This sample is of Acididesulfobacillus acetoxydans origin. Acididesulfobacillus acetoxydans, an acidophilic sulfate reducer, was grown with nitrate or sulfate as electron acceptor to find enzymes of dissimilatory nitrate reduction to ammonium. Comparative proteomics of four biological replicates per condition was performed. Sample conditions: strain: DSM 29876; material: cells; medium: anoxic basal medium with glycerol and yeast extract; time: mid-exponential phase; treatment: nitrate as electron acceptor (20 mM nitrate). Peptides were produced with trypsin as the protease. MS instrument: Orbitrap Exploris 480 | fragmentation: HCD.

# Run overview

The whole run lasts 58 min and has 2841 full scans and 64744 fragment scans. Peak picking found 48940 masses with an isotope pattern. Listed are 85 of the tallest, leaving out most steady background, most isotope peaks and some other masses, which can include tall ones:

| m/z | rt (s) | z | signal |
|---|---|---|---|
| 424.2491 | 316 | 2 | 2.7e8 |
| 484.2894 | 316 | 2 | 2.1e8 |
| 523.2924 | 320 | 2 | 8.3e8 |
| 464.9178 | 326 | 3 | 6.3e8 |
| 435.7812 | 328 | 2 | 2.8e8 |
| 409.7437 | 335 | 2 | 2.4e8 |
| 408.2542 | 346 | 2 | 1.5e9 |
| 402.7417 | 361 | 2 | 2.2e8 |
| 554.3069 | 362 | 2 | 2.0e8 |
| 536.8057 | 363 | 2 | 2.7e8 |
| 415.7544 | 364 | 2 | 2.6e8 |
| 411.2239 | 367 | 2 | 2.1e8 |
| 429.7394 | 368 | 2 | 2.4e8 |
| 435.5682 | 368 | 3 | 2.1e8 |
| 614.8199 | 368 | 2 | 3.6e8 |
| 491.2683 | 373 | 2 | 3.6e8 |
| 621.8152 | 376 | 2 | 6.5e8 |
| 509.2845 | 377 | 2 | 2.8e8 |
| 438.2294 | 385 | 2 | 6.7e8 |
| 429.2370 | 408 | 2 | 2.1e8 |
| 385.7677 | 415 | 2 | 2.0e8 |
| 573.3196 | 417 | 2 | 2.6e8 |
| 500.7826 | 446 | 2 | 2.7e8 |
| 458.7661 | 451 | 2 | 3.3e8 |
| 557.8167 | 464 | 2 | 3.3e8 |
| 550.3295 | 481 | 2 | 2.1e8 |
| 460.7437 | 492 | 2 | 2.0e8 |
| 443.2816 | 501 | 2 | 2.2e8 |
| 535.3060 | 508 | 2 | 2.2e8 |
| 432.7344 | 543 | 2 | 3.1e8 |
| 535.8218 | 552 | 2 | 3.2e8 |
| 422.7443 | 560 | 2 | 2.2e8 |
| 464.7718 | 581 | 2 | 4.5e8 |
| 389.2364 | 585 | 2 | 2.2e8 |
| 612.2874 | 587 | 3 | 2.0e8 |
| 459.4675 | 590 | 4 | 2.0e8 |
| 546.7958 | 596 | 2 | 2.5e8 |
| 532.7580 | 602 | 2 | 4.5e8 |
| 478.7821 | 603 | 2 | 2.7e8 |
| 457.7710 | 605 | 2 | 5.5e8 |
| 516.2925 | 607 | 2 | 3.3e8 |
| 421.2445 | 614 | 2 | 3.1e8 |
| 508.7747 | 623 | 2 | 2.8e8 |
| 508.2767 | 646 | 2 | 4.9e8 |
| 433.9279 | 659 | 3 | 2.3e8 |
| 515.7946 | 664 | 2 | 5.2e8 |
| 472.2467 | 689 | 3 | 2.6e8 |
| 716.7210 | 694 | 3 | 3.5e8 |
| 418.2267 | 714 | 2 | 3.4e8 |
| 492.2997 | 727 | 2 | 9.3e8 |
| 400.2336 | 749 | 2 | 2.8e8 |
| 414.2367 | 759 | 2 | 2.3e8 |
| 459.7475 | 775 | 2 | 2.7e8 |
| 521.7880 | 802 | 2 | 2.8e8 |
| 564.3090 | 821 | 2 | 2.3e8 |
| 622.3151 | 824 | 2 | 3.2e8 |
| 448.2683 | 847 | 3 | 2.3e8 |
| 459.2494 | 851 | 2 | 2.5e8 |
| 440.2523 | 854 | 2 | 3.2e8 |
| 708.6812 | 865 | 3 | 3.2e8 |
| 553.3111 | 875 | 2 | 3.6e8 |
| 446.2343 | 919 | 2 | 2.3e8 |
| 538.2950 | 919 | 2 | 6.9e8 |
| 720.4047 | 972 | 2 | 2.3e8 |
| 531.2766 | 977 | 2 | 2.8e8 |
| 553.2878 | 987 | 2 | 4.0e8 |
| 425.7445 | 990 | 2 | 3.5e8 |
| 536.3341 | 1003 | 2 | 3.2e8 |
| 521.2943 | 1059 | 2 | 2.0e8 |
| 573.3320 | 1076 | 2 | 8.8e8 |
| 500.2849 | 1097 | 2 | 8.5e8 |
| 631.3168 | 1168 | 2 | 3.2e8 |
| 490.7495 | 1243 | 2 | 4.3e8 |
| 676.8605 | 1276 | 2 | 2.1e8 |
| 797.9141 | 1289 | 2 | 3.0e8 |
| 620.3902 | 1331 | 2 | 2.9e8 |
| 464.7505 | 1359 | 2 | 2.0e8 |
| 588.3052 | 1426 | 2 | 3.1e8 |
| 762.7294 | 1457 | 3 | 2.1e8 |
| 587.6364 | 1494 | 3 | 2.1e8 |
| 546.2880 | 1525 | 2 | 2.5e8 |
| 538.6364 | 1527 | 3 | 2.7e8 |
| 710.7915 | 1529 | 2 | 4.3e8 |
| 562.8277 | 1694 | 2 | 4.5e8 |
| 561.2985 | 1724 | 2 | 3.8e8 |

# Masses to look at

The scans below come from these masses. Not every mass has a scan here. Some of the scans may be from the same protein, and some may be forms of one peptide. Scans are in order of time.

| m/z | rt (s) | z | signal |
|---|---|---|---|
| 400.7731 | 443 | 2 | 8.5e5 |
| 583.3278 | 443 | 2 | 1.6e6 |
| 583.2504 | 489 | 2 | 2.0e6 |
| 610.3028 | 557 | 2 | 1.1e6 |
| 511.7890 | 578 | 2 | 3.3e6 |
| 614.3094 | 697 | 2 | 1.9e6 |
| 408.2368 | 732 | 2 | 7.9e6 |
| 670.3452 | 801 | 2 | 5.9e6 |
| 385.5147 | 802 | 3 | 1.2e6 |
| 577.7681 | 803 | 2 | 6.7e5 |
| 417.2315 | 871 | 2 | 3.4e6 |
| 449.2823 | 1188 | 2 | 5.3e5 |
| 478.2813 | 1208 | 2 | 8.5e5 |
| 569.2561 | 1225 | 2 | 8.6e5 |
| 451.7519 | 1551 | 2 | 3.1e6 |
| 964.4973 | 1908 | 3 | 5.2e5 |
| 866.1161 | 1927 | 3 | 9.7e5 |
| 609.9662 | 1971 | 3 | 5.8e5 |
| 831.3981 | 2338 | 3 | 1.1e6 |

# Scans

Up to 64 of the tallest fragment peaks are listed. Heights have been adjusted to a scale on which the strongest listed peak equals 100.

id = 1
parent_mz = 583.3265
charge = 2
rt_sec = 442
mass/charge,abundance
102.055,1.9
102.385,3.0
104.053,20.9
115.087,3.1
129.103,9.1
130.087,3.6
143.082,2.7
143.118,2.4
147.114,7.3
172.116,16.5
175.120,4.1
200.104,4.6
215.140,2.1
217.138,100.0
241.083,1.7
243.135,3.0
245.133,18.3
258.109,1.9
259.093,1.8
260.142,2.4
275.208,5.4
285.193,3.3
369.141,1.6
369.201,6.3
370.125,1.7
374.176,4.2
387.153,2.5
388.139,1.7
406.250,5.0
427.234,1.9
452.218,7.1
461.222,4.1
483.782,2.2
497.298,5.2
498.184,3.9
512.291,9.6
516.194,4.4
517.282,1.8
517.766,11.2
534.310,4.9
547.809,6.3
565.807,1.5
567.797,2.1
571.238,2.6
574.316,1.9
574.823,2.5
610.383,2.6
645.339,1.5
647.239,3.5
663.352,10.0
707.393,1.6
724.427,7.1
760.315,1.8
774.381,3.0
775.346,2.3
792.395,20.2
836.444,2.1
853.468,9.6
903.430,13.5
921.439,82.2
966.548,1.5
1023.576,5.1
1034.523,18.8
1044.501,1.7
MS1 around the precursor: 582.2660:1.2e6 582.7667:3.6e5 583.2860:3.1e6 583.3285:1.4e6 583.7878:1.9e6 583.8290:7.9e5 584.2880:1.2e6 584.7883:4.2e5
Matched peaks: y1 +R (175.120) | y3 +GH (369.201) | y4 +K (497.298) | y5 +L (610.383) | y6 +N (724.427) | y7 +E (853.468) | y7^2 (427.234) | y8 +L (966.548) | y8^2 (483.782) | y9 +G (1023.576) | y9^2 (512.291) | y10^2 +A (547.809) | b2 +AA (143.082) | b3 +G (200.104) | y6-NH3 (707.393) | y7-NH3 (836.444) | a2 (115.087) | p-H2O^2 (574.316) | p-NH3^2 (574.823) | immonium E (102.055)
Best candidate: AAGLENLKGHR
Certainty: 0.99
Source protein: Phosphoserine aminotransferase (serC, A0A8S0XUR1)
Apparently also in the isolation window: MIEEEQMKK, 2+, precursor 583.29. Ions: y1 (147.114) | b2 (245.133) | y2 (275.208) | b3 (374.176) | y3 (406.250) | y4 (534.310) | y5 (663.352) | y6 (792.395) | y7 (921.439) | y8 (1034.523)

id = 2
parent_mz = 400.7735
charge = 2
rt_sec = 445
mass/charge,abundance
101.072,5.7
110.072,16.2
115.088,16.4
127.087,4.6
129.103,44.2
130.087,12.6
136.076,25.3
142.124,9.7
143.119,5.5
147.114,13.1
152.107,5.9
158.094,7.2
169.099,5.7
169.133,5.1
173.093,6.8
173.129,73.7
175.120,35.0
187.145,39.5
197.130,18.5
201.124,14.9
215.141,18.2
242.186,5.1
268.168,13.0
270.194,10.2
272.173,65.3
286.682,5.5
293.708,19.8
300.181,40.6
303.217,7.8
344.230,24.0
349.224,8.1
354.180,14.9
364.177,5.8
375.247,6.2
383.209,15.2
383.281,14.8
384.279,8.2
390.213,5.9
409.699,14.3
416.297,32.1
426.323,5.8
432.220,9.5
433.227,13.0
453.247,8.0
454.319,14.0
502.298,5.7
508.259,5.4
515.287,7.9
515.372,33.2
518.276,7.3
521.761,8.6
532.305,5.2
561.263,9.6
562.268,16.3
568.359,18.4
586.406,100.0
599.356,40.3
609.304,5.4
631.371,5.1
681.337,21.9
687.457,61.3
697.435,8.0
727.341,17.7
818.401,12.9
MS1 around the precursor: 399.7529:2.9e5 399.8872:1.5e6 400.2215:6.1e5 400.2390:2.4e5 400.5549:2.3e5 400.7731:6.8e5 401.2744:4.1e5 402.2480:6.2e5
Matched peaks: y1 +R (175.120) | y2 +K (303.217) | y3 +I (416.297) | y4 +V (515.372) | y5 +A (586.406) | y5^2 (293.708) | y6 +T (687.457) | y6^2 (344.230) | b2 +LT (215.141) | y1-NH3 (158.094) | b2-H2O (197.130) | b3-H2O (268.168) | a2 (187.145)
Best candidate: LTAVIKR
Certainty: 0.99
Source protein: D21 class N6 adenine-specific DNA methyltransferase signature (DEACI_1510, A0A8S0XW80)
Apparently also in the isolation window: AAQLHYQGTGR, 3+, precursor 401.21. Ions: y4 (390.213) | y5 (518.276) | y6 (681.337) | y7 (818.401)

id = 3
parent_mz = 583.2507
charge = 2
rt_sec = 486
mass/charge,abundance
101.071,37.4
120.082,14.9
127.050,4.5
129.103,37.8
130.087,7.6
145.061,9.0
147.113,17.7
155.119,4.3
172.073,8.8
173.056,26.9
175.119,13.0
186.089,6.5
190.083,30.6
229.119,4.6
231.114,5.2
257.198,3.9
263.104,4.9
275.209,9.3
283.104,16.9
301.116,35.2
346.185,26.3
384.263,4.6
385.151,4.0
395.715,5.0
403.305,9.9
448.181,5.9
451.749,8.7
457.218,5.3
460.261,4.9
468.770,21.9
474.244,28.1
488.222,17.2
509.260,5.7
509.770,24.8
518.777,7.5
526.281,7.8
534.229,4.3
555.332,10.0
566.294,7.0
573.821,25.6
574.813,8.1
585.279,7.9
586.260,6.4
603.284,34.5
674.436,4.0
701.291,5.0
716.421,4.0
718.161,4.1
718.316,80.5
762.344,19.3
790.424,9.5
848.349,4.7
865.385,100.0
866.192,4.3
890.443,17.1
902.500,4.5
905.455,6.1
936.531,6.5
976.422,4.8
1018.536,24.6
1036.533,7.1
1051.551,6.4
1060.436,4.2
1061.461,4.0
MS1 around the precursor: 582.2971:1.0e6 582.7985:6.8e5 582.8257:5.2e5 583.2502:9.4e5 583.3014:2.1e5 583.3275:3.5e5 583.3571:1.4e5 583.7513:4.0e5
Matched peaks: y1 +R (175.119) | y3 +GN (346.185) | y4 +Q (474.244) | y5 +E (603.284) | y6 +D (718.316) | y7 +F (865.385) | b2 +DG (173.056) | b3 +Q (301.116) | b4 +F (448.181) | y4-NH3 (457.218) | y5-H2O (585.279) | y5-NH3 (586.260) | y6-NH3 (701.291) | y8-NH3 (976.422) | y8-H2O^2 (488.222) | b3-H2O (283.104) | a2 (145.061) | internal-GN (172.073) | internal-GQ (186.089) | internal-FD (263.104) | immonium Q (101.071) | immonium F (120.082)
Best candidate: DGQFDEQGNR
Certainty: 0.99
Source protein: D21 class N6 adenine-specific DNA methyltransferase signature (DEACI_1510, A0A8S0XW80)

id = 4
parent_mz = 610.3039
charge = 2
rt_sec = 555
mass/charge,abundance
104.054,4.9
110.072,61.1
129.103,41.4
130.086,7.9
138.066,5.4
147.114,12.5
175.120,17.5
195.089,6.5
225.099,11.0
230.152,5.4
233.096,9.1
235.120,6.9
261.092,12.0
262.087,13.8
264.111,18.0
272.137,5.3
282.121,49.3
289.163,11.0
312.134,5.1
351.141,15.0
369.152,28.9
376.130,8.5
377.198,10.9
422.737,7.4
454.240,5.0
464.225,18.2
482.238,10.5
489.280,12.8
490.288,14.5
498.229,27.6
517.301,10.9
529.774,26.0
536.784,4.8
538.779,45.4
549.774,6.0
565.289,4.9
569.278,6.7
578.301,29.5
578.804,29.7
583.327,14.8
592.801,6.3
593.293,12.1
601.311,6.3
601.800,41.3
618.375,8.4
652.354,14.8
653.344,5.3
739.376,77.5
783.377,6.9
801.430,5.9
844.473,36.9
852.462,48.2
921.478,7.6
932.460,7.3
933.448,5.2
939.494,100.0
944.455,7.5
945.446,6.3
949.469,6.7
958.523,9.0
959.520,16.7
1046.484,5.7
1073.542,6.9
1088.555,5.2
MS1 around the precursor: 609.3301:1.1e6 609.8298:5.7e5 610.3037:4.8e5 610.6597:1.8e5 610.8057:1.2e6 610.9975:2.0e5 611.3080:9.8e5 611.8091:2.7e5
Matched peaks: y1 +R (175.120) | y3 +AM (377.198) | y4 +L (490.288) | y5 +K (618.375) | y7 +PE (844.473) | y7^2 (422.737) | y8 +N (958.523) | y9^2 +N (536.784) | b2 +M[+15.9949]N (262.087) | b3 +N (376.130) | b3-CH4SO (312.134) | p-CH4SO^2 (578.301) | immonium M (104.054) | p-CH4SO^2 iso1 (578.804)
Best candidate: M[+15.9949]NNPEKLAMR
Certainty: 0.90
Source protein: D21 class N6 adenine-specific DNA methyltransferase signature (DEACI_1510, A0A8S0XW80)

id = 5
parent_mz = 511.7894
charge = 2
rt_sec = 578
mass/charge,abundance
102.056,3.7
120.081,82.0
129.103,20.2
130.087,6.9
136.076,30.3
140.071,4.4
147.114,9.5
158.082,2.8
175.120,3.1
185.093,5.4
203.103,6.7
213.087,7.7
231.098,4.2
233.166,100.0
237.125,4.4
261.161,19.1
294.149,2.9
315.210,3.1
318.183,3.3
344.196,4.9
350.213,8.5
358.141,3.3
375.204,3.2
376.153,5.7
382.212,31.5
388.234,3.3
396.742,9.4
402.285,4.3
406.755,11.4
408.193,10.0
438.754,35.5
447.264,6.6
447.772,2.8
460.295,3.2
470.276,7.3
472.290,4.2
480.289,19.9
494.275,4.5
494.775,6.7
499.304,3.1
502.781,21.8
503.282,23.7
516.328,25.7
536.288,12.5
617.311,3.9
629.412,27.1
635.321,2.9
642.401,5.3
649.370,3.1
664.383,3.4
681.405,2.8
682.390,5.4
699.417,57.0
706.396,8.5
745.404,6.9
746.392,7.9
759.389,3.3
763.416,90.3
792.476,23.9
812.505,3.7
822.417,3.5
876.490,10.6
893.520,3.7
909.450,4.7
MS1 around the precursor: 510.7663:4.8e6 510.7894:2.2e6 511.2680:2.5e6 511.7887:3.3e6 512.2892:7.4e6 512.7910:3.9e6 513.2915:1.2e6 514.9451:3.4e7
Matched peaks: y1 +K (147.114) | y3 +RV (402.285) | y4 +N (516.328) | y5 +L (629.412) | y5^2 (315.210) | y6 +Y (792.476) | y6^2 (396.742) | y7 +T (893.520) | y7^2 (447.264) | b2 +ET (231.098) | y1-H2O (129.103) | y1-NH3 (130.087) | y4-NH3 (499.304) | y7-NH3 (876.490) | y7-NH3^2 (438.754) | b2-H2O (213.087) | b3-H2O (376.153) | b6-H2O (759.389) | a1 (102.056) | a2 (203.103) | p-H2O^2 (502.781) | immonium Y (136.076) | p-H2O^2 iso1 (503.282)
Best candidate: ETYLNRVK
Certainty: 0.99
Source protein: D21 class N6 adenine-specific DNA methyltransferase signature (DEACI_1510, A0A8S0XW80)

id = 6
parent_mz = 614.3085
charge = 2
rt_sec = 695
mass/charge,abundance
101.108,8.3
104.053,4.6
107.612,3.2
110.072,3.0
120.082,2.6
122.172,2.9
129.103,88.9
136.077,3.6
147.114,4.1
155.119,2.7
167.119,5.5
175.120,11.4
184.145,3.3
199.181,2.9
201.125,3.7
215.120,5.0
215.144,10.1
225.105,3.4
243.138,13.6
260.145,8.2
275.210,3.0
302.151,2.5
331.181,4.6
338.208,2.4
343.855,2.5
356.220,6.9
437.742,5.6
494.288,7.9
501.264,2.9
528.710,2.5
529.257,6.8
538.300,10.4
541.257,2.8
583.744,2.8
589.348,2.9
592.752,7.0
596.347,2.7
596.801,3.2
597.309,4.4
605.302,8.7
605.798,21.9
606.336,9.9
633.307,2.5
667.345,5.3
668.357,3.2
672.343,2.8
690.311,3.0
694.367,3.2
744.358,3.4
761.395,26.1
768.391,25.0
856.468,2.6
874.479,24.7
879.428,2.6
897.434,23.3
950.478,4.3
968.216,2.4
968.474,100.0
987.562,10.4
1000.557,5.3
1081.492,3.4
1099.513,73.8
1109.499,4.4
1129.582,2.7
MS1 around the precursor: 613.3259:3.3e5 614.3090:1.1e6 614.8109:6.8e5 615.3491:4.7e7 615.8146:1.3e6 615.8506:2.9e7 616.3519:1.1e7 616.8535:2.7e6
Matched peaks: y1 +R (175.120) | y4 +SYL (538.300) | y5 +E (667.345) | y6 +T (768.391) | y7 +E (897.434) | y8 +A (968.474) | y9 +M (1099.513) | b2 +KM (260.145) | b3 +A (331.181) | b6 +ETE (690.311) | y7-H2O (879.428) | y9-H2O (1081.492) | y9-H2O^2 (541.257) | a1 (101.108) | p-H2O^2 (605.302) | p-NH3^2 (605.798) | immonium M (104.053) | immonium Y (136.077)
Best candidate: KMAETESYLR
Certainty: 0.99
Source protein: Flagellar Assembly Protein A N-terminal region domain-containing protein (DEACI_0234, A0A8S0WHV0)

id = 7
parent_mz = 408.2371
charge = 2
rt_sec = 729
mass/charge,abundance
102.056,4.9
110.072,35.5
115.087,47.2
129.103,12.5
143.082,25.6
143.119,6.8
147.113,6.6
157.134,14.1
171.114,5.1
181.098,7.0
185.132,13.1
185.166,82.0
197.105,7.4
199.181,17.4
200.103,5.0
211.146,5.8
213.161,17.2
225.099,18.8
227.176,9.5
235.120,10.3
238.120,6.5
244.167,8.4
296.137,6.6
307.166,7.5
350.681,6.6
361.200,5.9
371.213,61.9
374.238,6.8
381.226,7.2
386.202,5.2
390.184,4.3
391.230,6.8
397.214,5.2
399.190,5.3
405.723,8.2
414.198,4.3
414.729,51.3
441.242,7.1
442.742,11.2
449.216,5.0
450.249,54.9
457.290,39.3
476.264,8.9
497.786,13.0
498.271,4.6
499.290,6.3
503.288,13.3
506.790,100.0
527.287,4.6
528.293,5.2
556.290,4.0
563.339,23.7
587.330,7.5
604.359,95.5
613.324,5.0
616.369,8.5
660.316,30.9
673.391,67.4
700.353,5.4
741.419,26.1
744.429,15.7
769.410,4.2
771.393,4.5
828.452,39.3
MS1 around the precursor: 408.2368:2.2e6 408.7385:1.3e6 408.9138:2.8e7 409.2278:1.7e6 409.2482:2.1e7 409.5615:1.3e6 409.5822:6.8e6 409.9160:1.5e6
Relative to scan 1, the neutral mass is about 350.18 Da lighter. Recurring here: that scan's b2 and b3. Shifted by that mass: that scan's y6 to 374.238 (y3 here), y7 to 503.288 (y4 here), y8 to 616.369 (y5 here), y9 to 673.391 (y6 here).
Matched peaks: y1 +K (147.113) | y3 +NL (374.238) | y4 +E (503.288) | y5 +L (616.369) | y6 +G (673.391) | y7 +A (744.429) | b2 +AA (143.082) | b3 +G (200.103) | y1-H2O (129.103) | a2 (115.087) | immonium E (102.056)
Best candidate: AAGLENLK
Certainty: 0.99
Source protein: Phosphoserine aminotransferase (serC, A0A8S0XUR1)
Apparently also in the isolation window: VILASHFGRPK, 3+, precursor 408.91. Ions: b2 (213.161) | y2 (244.167) | y4 (457.290) | y5 (604.359) | y6 (741.419) | y7 (828.452)

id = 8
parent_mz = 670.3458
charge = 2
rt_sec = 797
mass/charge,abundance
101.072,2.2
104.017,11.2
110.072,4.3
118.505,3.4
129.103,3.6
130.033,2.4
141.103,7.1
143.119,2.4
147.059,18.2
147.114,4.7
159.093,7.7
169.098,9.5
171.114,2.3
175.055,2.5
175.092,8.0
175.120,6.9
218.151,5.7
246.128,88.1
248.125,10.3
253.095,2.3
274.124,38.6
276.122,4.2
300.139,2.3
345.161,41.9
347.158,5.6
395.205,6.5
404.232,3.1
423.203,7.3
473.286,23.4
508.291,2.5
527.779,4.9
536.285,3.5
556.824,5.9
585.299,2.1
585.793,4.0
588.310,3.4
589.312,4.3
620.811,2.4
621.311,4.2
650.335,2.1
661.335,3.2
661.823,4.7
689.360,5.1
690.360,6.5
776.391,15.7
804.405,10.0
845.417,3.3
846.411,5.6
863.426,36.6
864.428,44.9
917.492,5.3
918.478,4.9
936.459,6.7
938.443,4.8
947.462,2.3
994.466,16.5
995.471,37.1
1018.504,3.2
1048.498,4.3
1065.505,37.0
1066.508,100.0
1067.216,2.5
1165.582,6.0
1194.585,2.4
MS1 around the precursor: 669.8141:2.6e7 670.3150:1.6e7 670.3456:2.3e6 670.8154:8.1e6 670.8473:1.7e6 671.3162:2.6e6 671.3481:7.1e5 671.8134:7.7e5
Matched peaks: y1 +K (147.114) | y2 +A (218.151) | y3 +W (404.232) | y5 +GQ (589.312) | y6 +T (690.360) | y7 +N (804.405) | y8 +I (917.492) | y9^2 +H (527.779) | y10^2 +D (585.299) | y11^2 +A (620.811) | b2 +VA (171.114) | b4 +DH (423.203) | b5 +I (536.285) | b6 +N (650.335) | b9 +TGQ (936.459) | y1-H2O (129.103) | a2 (143.119) | a4 (395.205) | a5 (508.291) | p-H2O^2 (661.335) | immonium Q (101.072) | immonium H (110.072) | immonium W (159.093)
Best candidate: VADHINTGQWAK
Certainty: 0.90
Source protein: Phosphoserine aminotransferase (serC, A0A8S0XUR1)

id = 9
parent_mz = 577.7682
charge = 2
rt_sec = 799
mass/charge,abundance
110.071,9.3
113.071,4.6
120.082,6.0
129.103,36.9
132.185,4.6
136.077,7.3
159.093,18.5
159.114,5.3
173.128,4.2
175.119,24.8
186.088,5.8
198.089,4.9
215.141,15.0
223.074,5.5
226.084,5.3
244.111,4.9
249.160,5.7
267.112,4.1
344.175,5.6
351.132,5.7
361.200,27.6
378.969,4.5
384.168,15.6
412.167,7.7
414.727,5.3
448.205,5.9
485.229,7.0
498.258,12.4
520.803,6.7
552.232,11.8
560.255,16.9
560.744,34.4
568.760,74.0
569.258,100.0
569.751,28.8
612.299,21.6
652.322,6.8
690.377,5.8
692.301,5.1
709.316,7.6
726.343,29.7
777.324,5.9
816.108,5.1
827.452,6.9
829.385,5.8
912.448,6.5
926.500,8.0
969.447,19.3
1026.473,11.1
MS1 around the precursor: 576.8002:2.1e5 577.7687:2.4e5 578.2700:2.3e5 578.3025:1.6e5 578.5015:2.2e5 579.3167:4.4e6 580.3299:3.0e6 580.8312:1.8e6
Matched peaks: y1 +R (175.119) | y2 +W (361.200) | y3 +H (498.258) | y4 +N (612.299) | y5 +N (726.343) | y7 +GW (969.447) | y7^2 (485.229) | y8 +G (1026.473) | b2 +QG (186.088) | y2-NH3 (344.175) | y5-NH3 (709.316) | y6-NH3^2 (448.205) | b3-NH3 (226.084) | b4-NH3 (412.167) | p-H2O^2 (568.760) | p-NH3^2 (569.258) | internal-GW (244.111) | internal-WNNH (552.232) | immonium H (110.071) | immonium W (159.093)
Best candidate: QGGWNNHWR
Certainty: 0.99
Source protein: D21 class N6 adenine-specific DNA methyltransferase signature (DEACI_1510, A0A8S0XW80)

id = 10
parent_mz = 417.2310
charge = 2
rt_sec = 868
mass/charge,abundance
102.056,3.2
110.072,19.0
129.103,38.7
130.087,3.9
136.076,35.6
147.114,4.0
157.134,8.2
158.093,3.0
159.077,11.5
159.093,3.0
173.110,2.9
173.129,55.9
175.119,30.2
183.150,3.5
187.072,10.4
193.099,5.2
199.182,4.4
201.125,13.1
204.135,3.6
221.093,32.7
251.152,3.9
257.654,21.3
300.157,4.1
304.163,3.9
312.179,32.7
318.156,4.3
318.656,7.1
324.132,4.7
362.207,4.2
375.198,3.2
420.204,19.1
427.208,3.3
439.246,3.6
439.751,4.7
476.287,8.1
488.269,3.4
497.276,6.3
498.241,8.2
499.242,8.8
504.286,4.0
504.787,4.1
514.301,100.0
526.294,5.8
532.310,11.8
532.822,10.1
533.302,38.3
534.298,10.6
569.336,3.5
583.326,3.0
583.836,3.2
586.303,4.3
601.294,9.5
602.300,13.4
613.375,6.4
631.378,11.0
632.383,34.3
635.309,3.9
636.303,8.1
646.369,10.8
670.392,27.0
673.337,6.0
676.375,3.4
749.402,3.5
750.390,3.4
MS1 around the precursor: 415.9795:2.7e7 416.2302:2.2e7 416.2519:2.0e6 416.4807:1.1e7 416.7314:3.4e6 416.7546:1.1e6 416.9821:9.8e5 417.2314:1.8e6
Matched peaks: y1 +R (175.119) | y2 +E (304.163) | y4 +PI (514.301) | y4^2 (257.654) | y5 +V (613.375) | y6 +G (670.392) | b2 +YG (221.093) | y1-NH3 (158.093) | y4-NH3 (497.276) | a2 (193.099) | immonium E (102.056) | immonium Y (136.076)
Best candidate: YGVPIER
Certainty: 0.98
Source protein: Transcriptional regulator (DEACI_2473, A0ABM9REX9)

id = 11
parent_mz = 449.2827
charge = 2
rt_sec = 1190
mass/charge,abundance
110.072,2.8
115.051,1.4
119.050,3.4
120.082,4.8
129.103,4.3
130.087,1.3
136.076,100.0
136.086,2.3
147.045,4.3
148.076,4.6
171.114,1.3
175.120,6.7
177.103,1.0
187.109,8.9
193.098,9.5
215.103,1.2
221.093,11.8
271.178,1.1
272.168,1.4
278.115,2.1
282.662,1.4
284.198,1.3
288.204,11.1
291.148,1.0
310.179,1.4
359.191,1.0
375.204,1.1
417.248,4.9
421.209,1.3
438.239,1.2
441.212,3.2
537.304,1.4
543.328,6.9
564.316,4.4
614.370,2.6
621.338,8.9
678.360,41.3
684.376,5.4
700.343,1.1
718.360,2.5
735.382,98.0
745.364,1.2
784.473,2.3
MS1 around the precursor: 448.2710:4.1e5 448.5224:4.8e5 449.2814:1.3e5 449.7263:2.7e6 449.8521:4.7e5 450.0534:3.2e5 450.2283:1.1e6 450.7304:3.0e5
Matched peaks: y1 +R (175.120) | y2 +L (288.204) | y5 +PSA (543.328) | y5^2 (272.168) | y6 +A (614.370) | y8 +GL (784.473) | b2 +LG (171.114) | b3 +L (284.198) | y2-NH3 (271.178)
Best candidate: LGLAPSALR
Certainty: 0.90
Source protein: Flagellar Assembly Protein A N-terminal region domain-containing protein (DEACI_0234, A0A8S0WHV0)
Apparently also in the isolation window: YGGGFEIR, 2+, precursor 449.72. Ions: b2 (221.093) | b3 (278.115) | y3 (417.248) | y4 (564.316) | y5 (621.338) | y6 (678.360) | y7 (735.382)

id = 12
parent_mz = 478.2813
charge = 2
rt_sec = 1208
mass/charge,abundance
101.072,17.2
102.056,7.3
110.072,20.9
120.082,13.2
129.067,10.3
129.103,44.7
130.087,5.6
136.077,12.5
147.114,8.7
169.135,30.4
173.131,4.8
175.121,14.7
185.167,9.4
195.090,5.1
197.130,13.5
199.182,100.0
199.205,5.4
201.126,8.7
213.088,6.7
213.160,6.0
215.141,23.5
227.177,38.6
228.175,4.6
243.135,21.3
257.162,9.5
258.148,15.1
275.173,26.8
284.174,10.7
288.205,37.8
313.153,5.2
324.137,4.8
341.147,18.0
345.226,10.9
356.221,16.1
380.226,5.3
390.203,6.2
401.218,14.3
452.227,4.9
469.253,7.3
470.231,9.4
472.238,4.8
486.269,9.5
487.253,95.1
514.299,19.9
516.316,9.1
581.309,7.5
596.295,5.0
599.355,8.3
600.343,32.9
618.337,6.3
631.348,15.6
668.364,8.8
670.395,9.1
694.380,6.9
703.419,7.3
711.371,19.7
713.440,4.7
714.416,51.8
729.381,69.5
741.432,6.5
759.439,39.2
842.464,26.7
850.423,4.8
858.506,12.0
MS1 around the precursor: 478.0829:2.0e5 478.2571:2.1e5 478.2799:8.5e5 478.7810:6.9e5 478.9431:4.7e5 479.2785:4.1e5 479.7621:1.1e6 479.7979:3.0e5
Matched peaks: y1 +K (147.114) | y2 +Q (275.173) | y3 +D (390.203) | y4 +P (487.253) | y5 +L (600.343) | y6 +E (729.381) | y7 +L (842.464) | b2 +LL (227.177) | b3 +E (356.221) | y1-H2O (129.103) | y1-NH3 (130.087) | y2-H2O (257.162) | y2-NH3 (258.148) | y4-NH3 (470.231) | y6-H2O (711.371) | a2 (199.182) | internal-PD (213.088) | internal-LE-CO (215.141) | internal-LE (243.135) | internal-PDQ (341.147) | immonium Q (101.072) | immonium E (102.056)
Best candidate: LLELPDQK
Certainty: 0.99
Source protein: Flagellar Assembly Protein A N-terminal region domain-containing protein (DEACI_0234, A0A8S0WHV0)
Apparently also in the isolation window: RSLELAAIYDRK, 3+, precursor 478.94. Ions: b4 (486.269) | y4 (581.309) | b5 (599.355) | b6 (670.395) | b7 (741.432)

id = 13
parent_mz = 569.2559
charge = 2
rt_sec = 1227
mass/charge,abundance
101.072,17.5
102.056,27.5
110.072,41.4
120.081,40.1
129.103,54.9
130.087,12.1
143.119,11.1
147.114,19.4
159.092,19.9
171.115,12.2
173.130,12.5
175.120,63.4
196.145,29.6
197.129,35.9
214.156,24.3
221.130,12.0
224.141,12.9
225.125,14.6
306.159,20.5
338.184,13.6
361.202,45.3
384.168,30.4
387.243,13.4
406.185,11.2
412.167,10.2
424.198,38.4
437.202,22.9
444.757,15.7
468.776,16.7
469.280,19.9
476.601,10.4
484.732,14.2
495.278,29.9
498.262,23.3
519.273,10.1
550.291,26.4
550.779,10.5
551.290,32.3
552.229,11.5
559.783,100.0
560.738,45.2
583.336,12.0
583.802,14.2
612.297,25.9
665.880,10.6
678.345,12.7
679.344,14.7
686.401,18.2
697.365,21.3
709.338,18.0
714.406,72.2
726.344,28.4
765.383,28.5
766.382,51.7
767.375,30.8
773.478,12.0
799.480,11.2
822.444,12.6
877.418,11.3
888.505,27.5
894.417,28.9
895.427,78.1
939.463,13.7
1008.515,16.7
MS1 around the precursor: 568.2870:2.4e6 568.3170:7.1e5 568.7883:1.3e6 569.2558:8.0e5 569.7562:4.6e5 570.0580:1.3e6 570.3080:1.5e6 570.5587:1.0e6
Against scan 9, this peptide measures about 17.02 Da lighter. Shared peaks include that scan's y1, y2, y3, y4 and y5.
Matched peaks: y1 +R (175.120) | y2 +W (361.202) | y3 +H (498.262) | y4 +N (612.297) | y5 +N (726.344) | b4 (412.167) | a4 (384.168) | p-NH3^2 (560.738) | immonium Q (101.072) | immonium H (110.072) | immonium W (159.092)
Best candidate: [-17.0265]-QGGWNNHWR
Certainty: 0.99
Source protein: D21 class N6 adenine-specific DNA methyltransferase signature (DEACI_1510, A0A8S0XW80)
Apparently also in the isolation window: QLESQLMMR, 2+, precursor 568.29. Ions: y2 (306.159) | y3 (437.202) | y4 (550.291) | y5 (678.345) | y6 (765.383) | y7 (894.417)

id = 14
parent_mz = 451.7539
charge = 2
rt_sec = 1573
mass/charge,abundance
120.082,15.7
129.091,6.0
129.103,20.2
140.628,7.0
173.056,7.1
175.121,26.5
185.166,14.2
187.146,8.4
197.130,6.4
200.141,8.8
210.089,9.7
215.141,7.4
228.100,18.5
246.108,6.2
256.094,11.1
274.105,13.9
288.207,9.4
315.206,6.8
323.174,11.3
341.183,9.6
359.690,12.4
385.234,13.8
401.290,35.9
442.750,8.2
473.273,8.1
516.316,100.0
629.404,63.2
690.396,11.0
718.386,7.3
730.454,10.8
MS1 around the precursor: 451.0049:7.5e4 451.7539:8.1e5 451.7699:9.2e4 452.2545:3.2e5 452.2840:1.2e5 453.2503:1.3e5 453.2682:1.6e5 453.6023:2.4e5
Matched peaks: y1 +R (175.121) | y2 +L (288.207) | y3 +L (401.290) | y4 +D (516.316) | y5 +L (629.404) | y5^2 (315.206) | y6 +T (730.454) | b2 +DG (173.056) | b3 +T (274.105) | y7-H2O^2 (385.234) | b3-H2O (256.094) | a3 (246.108) | p-H2O^2 (442.750) | internal-TL-CO (187.146) | internal-TL-H2O (197.130) | internal-TL (215.141)
Best candidate: DGTLDLLR
Certainty: 0.99
Source protein: D21 class N6 adenine-specific DNA methyltransferase signature (DEACI_1510, A0A8S0XW80)

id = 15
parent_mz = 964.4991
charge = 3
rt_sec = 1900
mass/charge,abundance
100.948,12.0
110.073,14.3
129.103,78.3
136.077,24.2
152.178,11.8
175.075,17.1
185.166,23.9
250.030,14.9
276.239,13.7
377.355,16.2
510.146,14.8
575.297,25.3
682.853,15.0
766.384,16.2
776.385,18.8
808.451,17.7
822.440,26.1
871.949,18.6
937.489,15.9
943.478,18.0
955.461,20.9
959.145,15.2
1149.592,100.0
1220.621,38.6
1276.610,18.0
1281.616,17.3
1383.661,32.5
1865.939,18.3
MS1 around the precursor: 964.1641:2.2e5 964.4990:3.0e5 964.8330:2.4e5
Matched peaks: y7 (808.451) | y8 +E (937.489) | y10 +PD (1149.592) | y10^2 (575.297) | y11 +A (1220.621) | y12 +Y (1383.661) | y1-H2O (129.103) | y16-NH3^2 (943.478) | a2 (185.166) | immonium Y (136.077)
Best candidate: VLKLDSSNMKEVYYAPDEFLTTAQK at M+1
Certainty: 0.55
Runners-up: VLKLDSSN[+0.9840]MKEVYYAPDEFLTTAQK, probability 0.05
The 1 Da shift has two readings: isotope or deamidation.
Source protein: D21 class N6 adenine-specific DNA methyltransferase signature (DEACI_1510, A0A8S0XW80), if the peptide is right

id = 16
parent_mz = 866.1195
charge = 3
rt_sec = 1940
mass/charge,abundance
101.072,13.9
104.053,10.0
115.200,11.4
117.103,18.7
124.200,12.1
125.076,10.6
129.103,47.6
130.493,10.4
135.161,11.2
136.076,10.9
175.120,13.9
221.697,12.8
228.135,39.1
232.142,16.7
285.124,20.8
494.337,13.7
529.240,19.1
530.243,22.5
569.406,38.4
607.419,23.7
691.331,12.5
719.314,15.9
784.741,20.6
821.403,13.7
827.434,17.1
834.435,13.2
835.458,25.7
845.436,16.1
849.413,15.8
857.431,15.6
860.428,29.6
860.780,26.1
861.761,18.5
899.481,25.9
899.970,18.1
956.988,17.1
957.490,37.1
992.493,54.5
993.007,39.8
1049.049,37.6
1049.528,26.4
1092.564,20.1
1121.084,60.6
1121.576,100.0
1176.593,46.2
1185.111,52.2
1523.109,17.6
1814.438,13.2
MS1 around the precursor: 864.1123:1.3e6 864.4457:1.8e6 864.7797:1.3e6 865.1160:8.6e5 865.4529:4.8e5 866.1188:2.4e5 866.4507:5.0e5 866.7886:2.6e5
Matched peaks: y1 +R (175.120) | y2 +G (232.142) | y16^2 (899.481) | y17^2 +D (956.988) | y19^2 +IA (1049.049) | y20^2 +S (1092.564) | y21^2 +G (1121.084) | y22^2 +Q (1185.111) | b2 +VQ (228.135) | y22-NH3^2 (1176.593) | immonium Q (101.072) | y17^2 iso1 (957.490)
Best candidate: VQQGSIADELEIRPGDEILSVDGR
Certainty: 0.90
Source protein: Aldolase-type TIM barrel (DEACI_2603, A0A8S0W8S0)

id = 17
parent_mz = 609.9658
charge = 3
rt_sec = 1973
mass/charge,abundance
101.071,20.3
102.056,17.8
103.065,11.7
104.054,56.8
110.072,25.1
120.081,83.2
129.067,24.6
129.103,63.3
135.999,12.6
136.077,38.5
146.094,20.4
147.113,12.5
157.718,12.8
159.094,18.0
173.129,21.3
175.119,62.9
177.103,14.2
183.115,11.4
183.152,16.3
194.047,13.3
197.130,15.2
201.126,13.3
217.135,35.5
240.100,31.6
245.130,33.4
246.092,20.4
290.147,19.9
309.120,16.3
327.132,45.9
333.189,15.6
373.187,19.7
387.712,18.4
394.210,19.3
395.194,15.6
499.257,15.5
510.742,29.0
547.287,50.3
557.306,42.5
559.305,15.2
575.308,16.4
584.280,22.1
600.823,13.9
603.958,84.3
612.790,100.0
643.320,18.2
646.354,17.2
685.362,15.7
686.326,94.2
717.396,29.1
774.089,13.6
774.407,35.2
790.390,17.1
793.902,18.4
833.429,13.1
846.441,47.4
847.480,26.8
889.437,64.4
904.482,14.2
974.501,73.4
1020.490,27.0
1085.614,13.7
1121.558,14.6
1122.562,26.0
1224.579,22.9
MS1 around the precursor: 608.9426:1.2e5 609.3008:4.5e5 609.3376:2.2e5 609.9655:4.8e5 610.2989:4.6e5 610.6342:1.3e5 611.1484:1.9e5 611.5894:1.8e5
Matched peaks: y1 +R (175.119) | y2 +D (290.147) | y4 +KE (547.287) | y6 +NI (774.407) | y6^2 (387.712) | y7 +D (889.437) | y8 +M (1020.490) | y8^2 (510.742) | y9^2 +F (584.280) | y10 +G (1224.579) | y10^2 (612.790) | y11^2 +F (686.326) | b2-NH3 (240.100) | b3-NH3 (327.132) | b6-H2O (643.320) | b7-H2O (790.390) | a1 (101.071) | p-H2O^3 (603.958) | internal-SL-CO (173.129) | internal-SL-H2O (183.115) | internal-SL (201.126) | immonium E (102.056) | immonium M (104.054) | immonium F (120.081)
Best candidate: QQSLFGFMDNIKEDR
Certainty: 0.99
Source protein: D21 class N6 adenine-specific DNA methyltransferase signature (DEACI_1510, A0A8S0XW80)

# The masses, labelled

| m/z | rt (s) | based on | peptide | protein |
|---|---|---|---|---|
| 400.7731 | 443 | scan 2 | LTAVIKR | D21 class N6 adenine-specific DNA methyltransferase signature (A0A8S0XW80) |
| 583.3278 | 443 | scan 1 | AAGLENLKGHR | serC |
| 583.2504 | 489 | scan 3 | DGQFDEQGNR | D21 class N6 adenine-specific DNA methyltransferase signature (A0A8S0XW80) |
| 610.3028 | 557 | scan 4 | M[+15.9949]NNPEKLAMR | D21 class N6 adenine-specific DNA methyltransferase signature (A0A8S0XW80) |
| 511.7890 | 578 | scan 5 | ETYLNRVK | D21 class N6 adenine-specific DNA methyltransferase signature (A0A8S0XW80) |
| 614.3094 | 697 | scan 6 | KMAETESYLR | Flagellar Assembly Protein A N-terminal region domain-containing protein (A0A8S0WHV0) |
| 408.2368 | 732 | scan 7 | AAGLENLK | serC |
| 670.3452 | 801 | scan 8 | VADHINTGQWAK | serC |
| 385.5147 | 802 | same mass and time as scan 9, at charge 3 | QGGWNNHWR | D21 class N6 adenine-specific DNA methyltransferase signature (A0A8S0XW80) |
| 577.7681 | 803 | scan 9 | QGGWNNHWR | D21 class N6 adenine-specific DNA methyltransferase signature (A0A8S0XW80) |
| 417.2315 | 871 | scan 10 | YGVPIER | Transcriptional regulator (A0ABM9REX9) |
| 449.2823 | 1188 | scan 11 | LGLAPSALR | Flagellar Assembly Protein A N-terminal region domain-containing protein (A0A8S0WHV0) |
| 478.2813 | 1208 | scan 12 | LLELPDQK | Flagellar Assembly Protein A N-terminal region domain-containing protein (A0A8S0WHV0) |
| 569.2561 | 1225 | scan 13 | [-17.0265]-QGGWNNHWR | D21 class N6 adenine-specific DNA methyltransferase signature (A0A8S0XW80) |
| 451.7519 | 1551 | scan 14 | DGTLDLLR | D21 class N6 adenine-specific DNA methyltransferase signature (A0A8S0XW80) |
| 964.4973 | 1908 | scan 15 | VLKLDSSNMKEVYYAPDEFLTTAQK at M+1 (uncertain) | D21 class N6 adenine-specific DNA methyltransferase signature (A0A8S0XW80), if the peptide is right |
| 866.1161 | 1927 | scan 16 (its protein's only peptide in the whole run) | VQQGSIADELEIRPGDEILSVDGR | Aldolase-type TIM barrel (A0A8S0W8S0) (rests on one peptide) |
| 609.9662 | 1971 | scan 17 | QQSLFGFMDNIKEDR | D21 class N6 adenine-specific DNA methyltransferase signature (A0A8S0XW80) |
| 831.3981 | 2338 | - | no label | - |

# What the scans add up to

- Scans 1, 7 and 8: 3 peptides of Phosphoserine aminotransferase (serC, A0A8S0XUR1). These scans cover residues 89-100 and 314-324 of its 359 residues.
- Scans 2, 3, 4, 5, 9, 13, 14 and 17: 7 peptides of D21 class N6 adenine-specific DNA methyltransferase signature (DEACI_1510, A0A8S0XW80). These scans cover residues 1-10, 118-125, 156-165, 279-287, 350-357, 405-411 and 527-541 of its 631 residues. Scan 15 may belong here too.
- Scans 6, 11 and 12: 3 peptides of Flagellar Assembly Protein A N-terminal region domain-containing protein (DEACI_0234, A0A8S0WHV0). These scans cover residues 22-30, 255-262 and 483-492 of its 687 residues.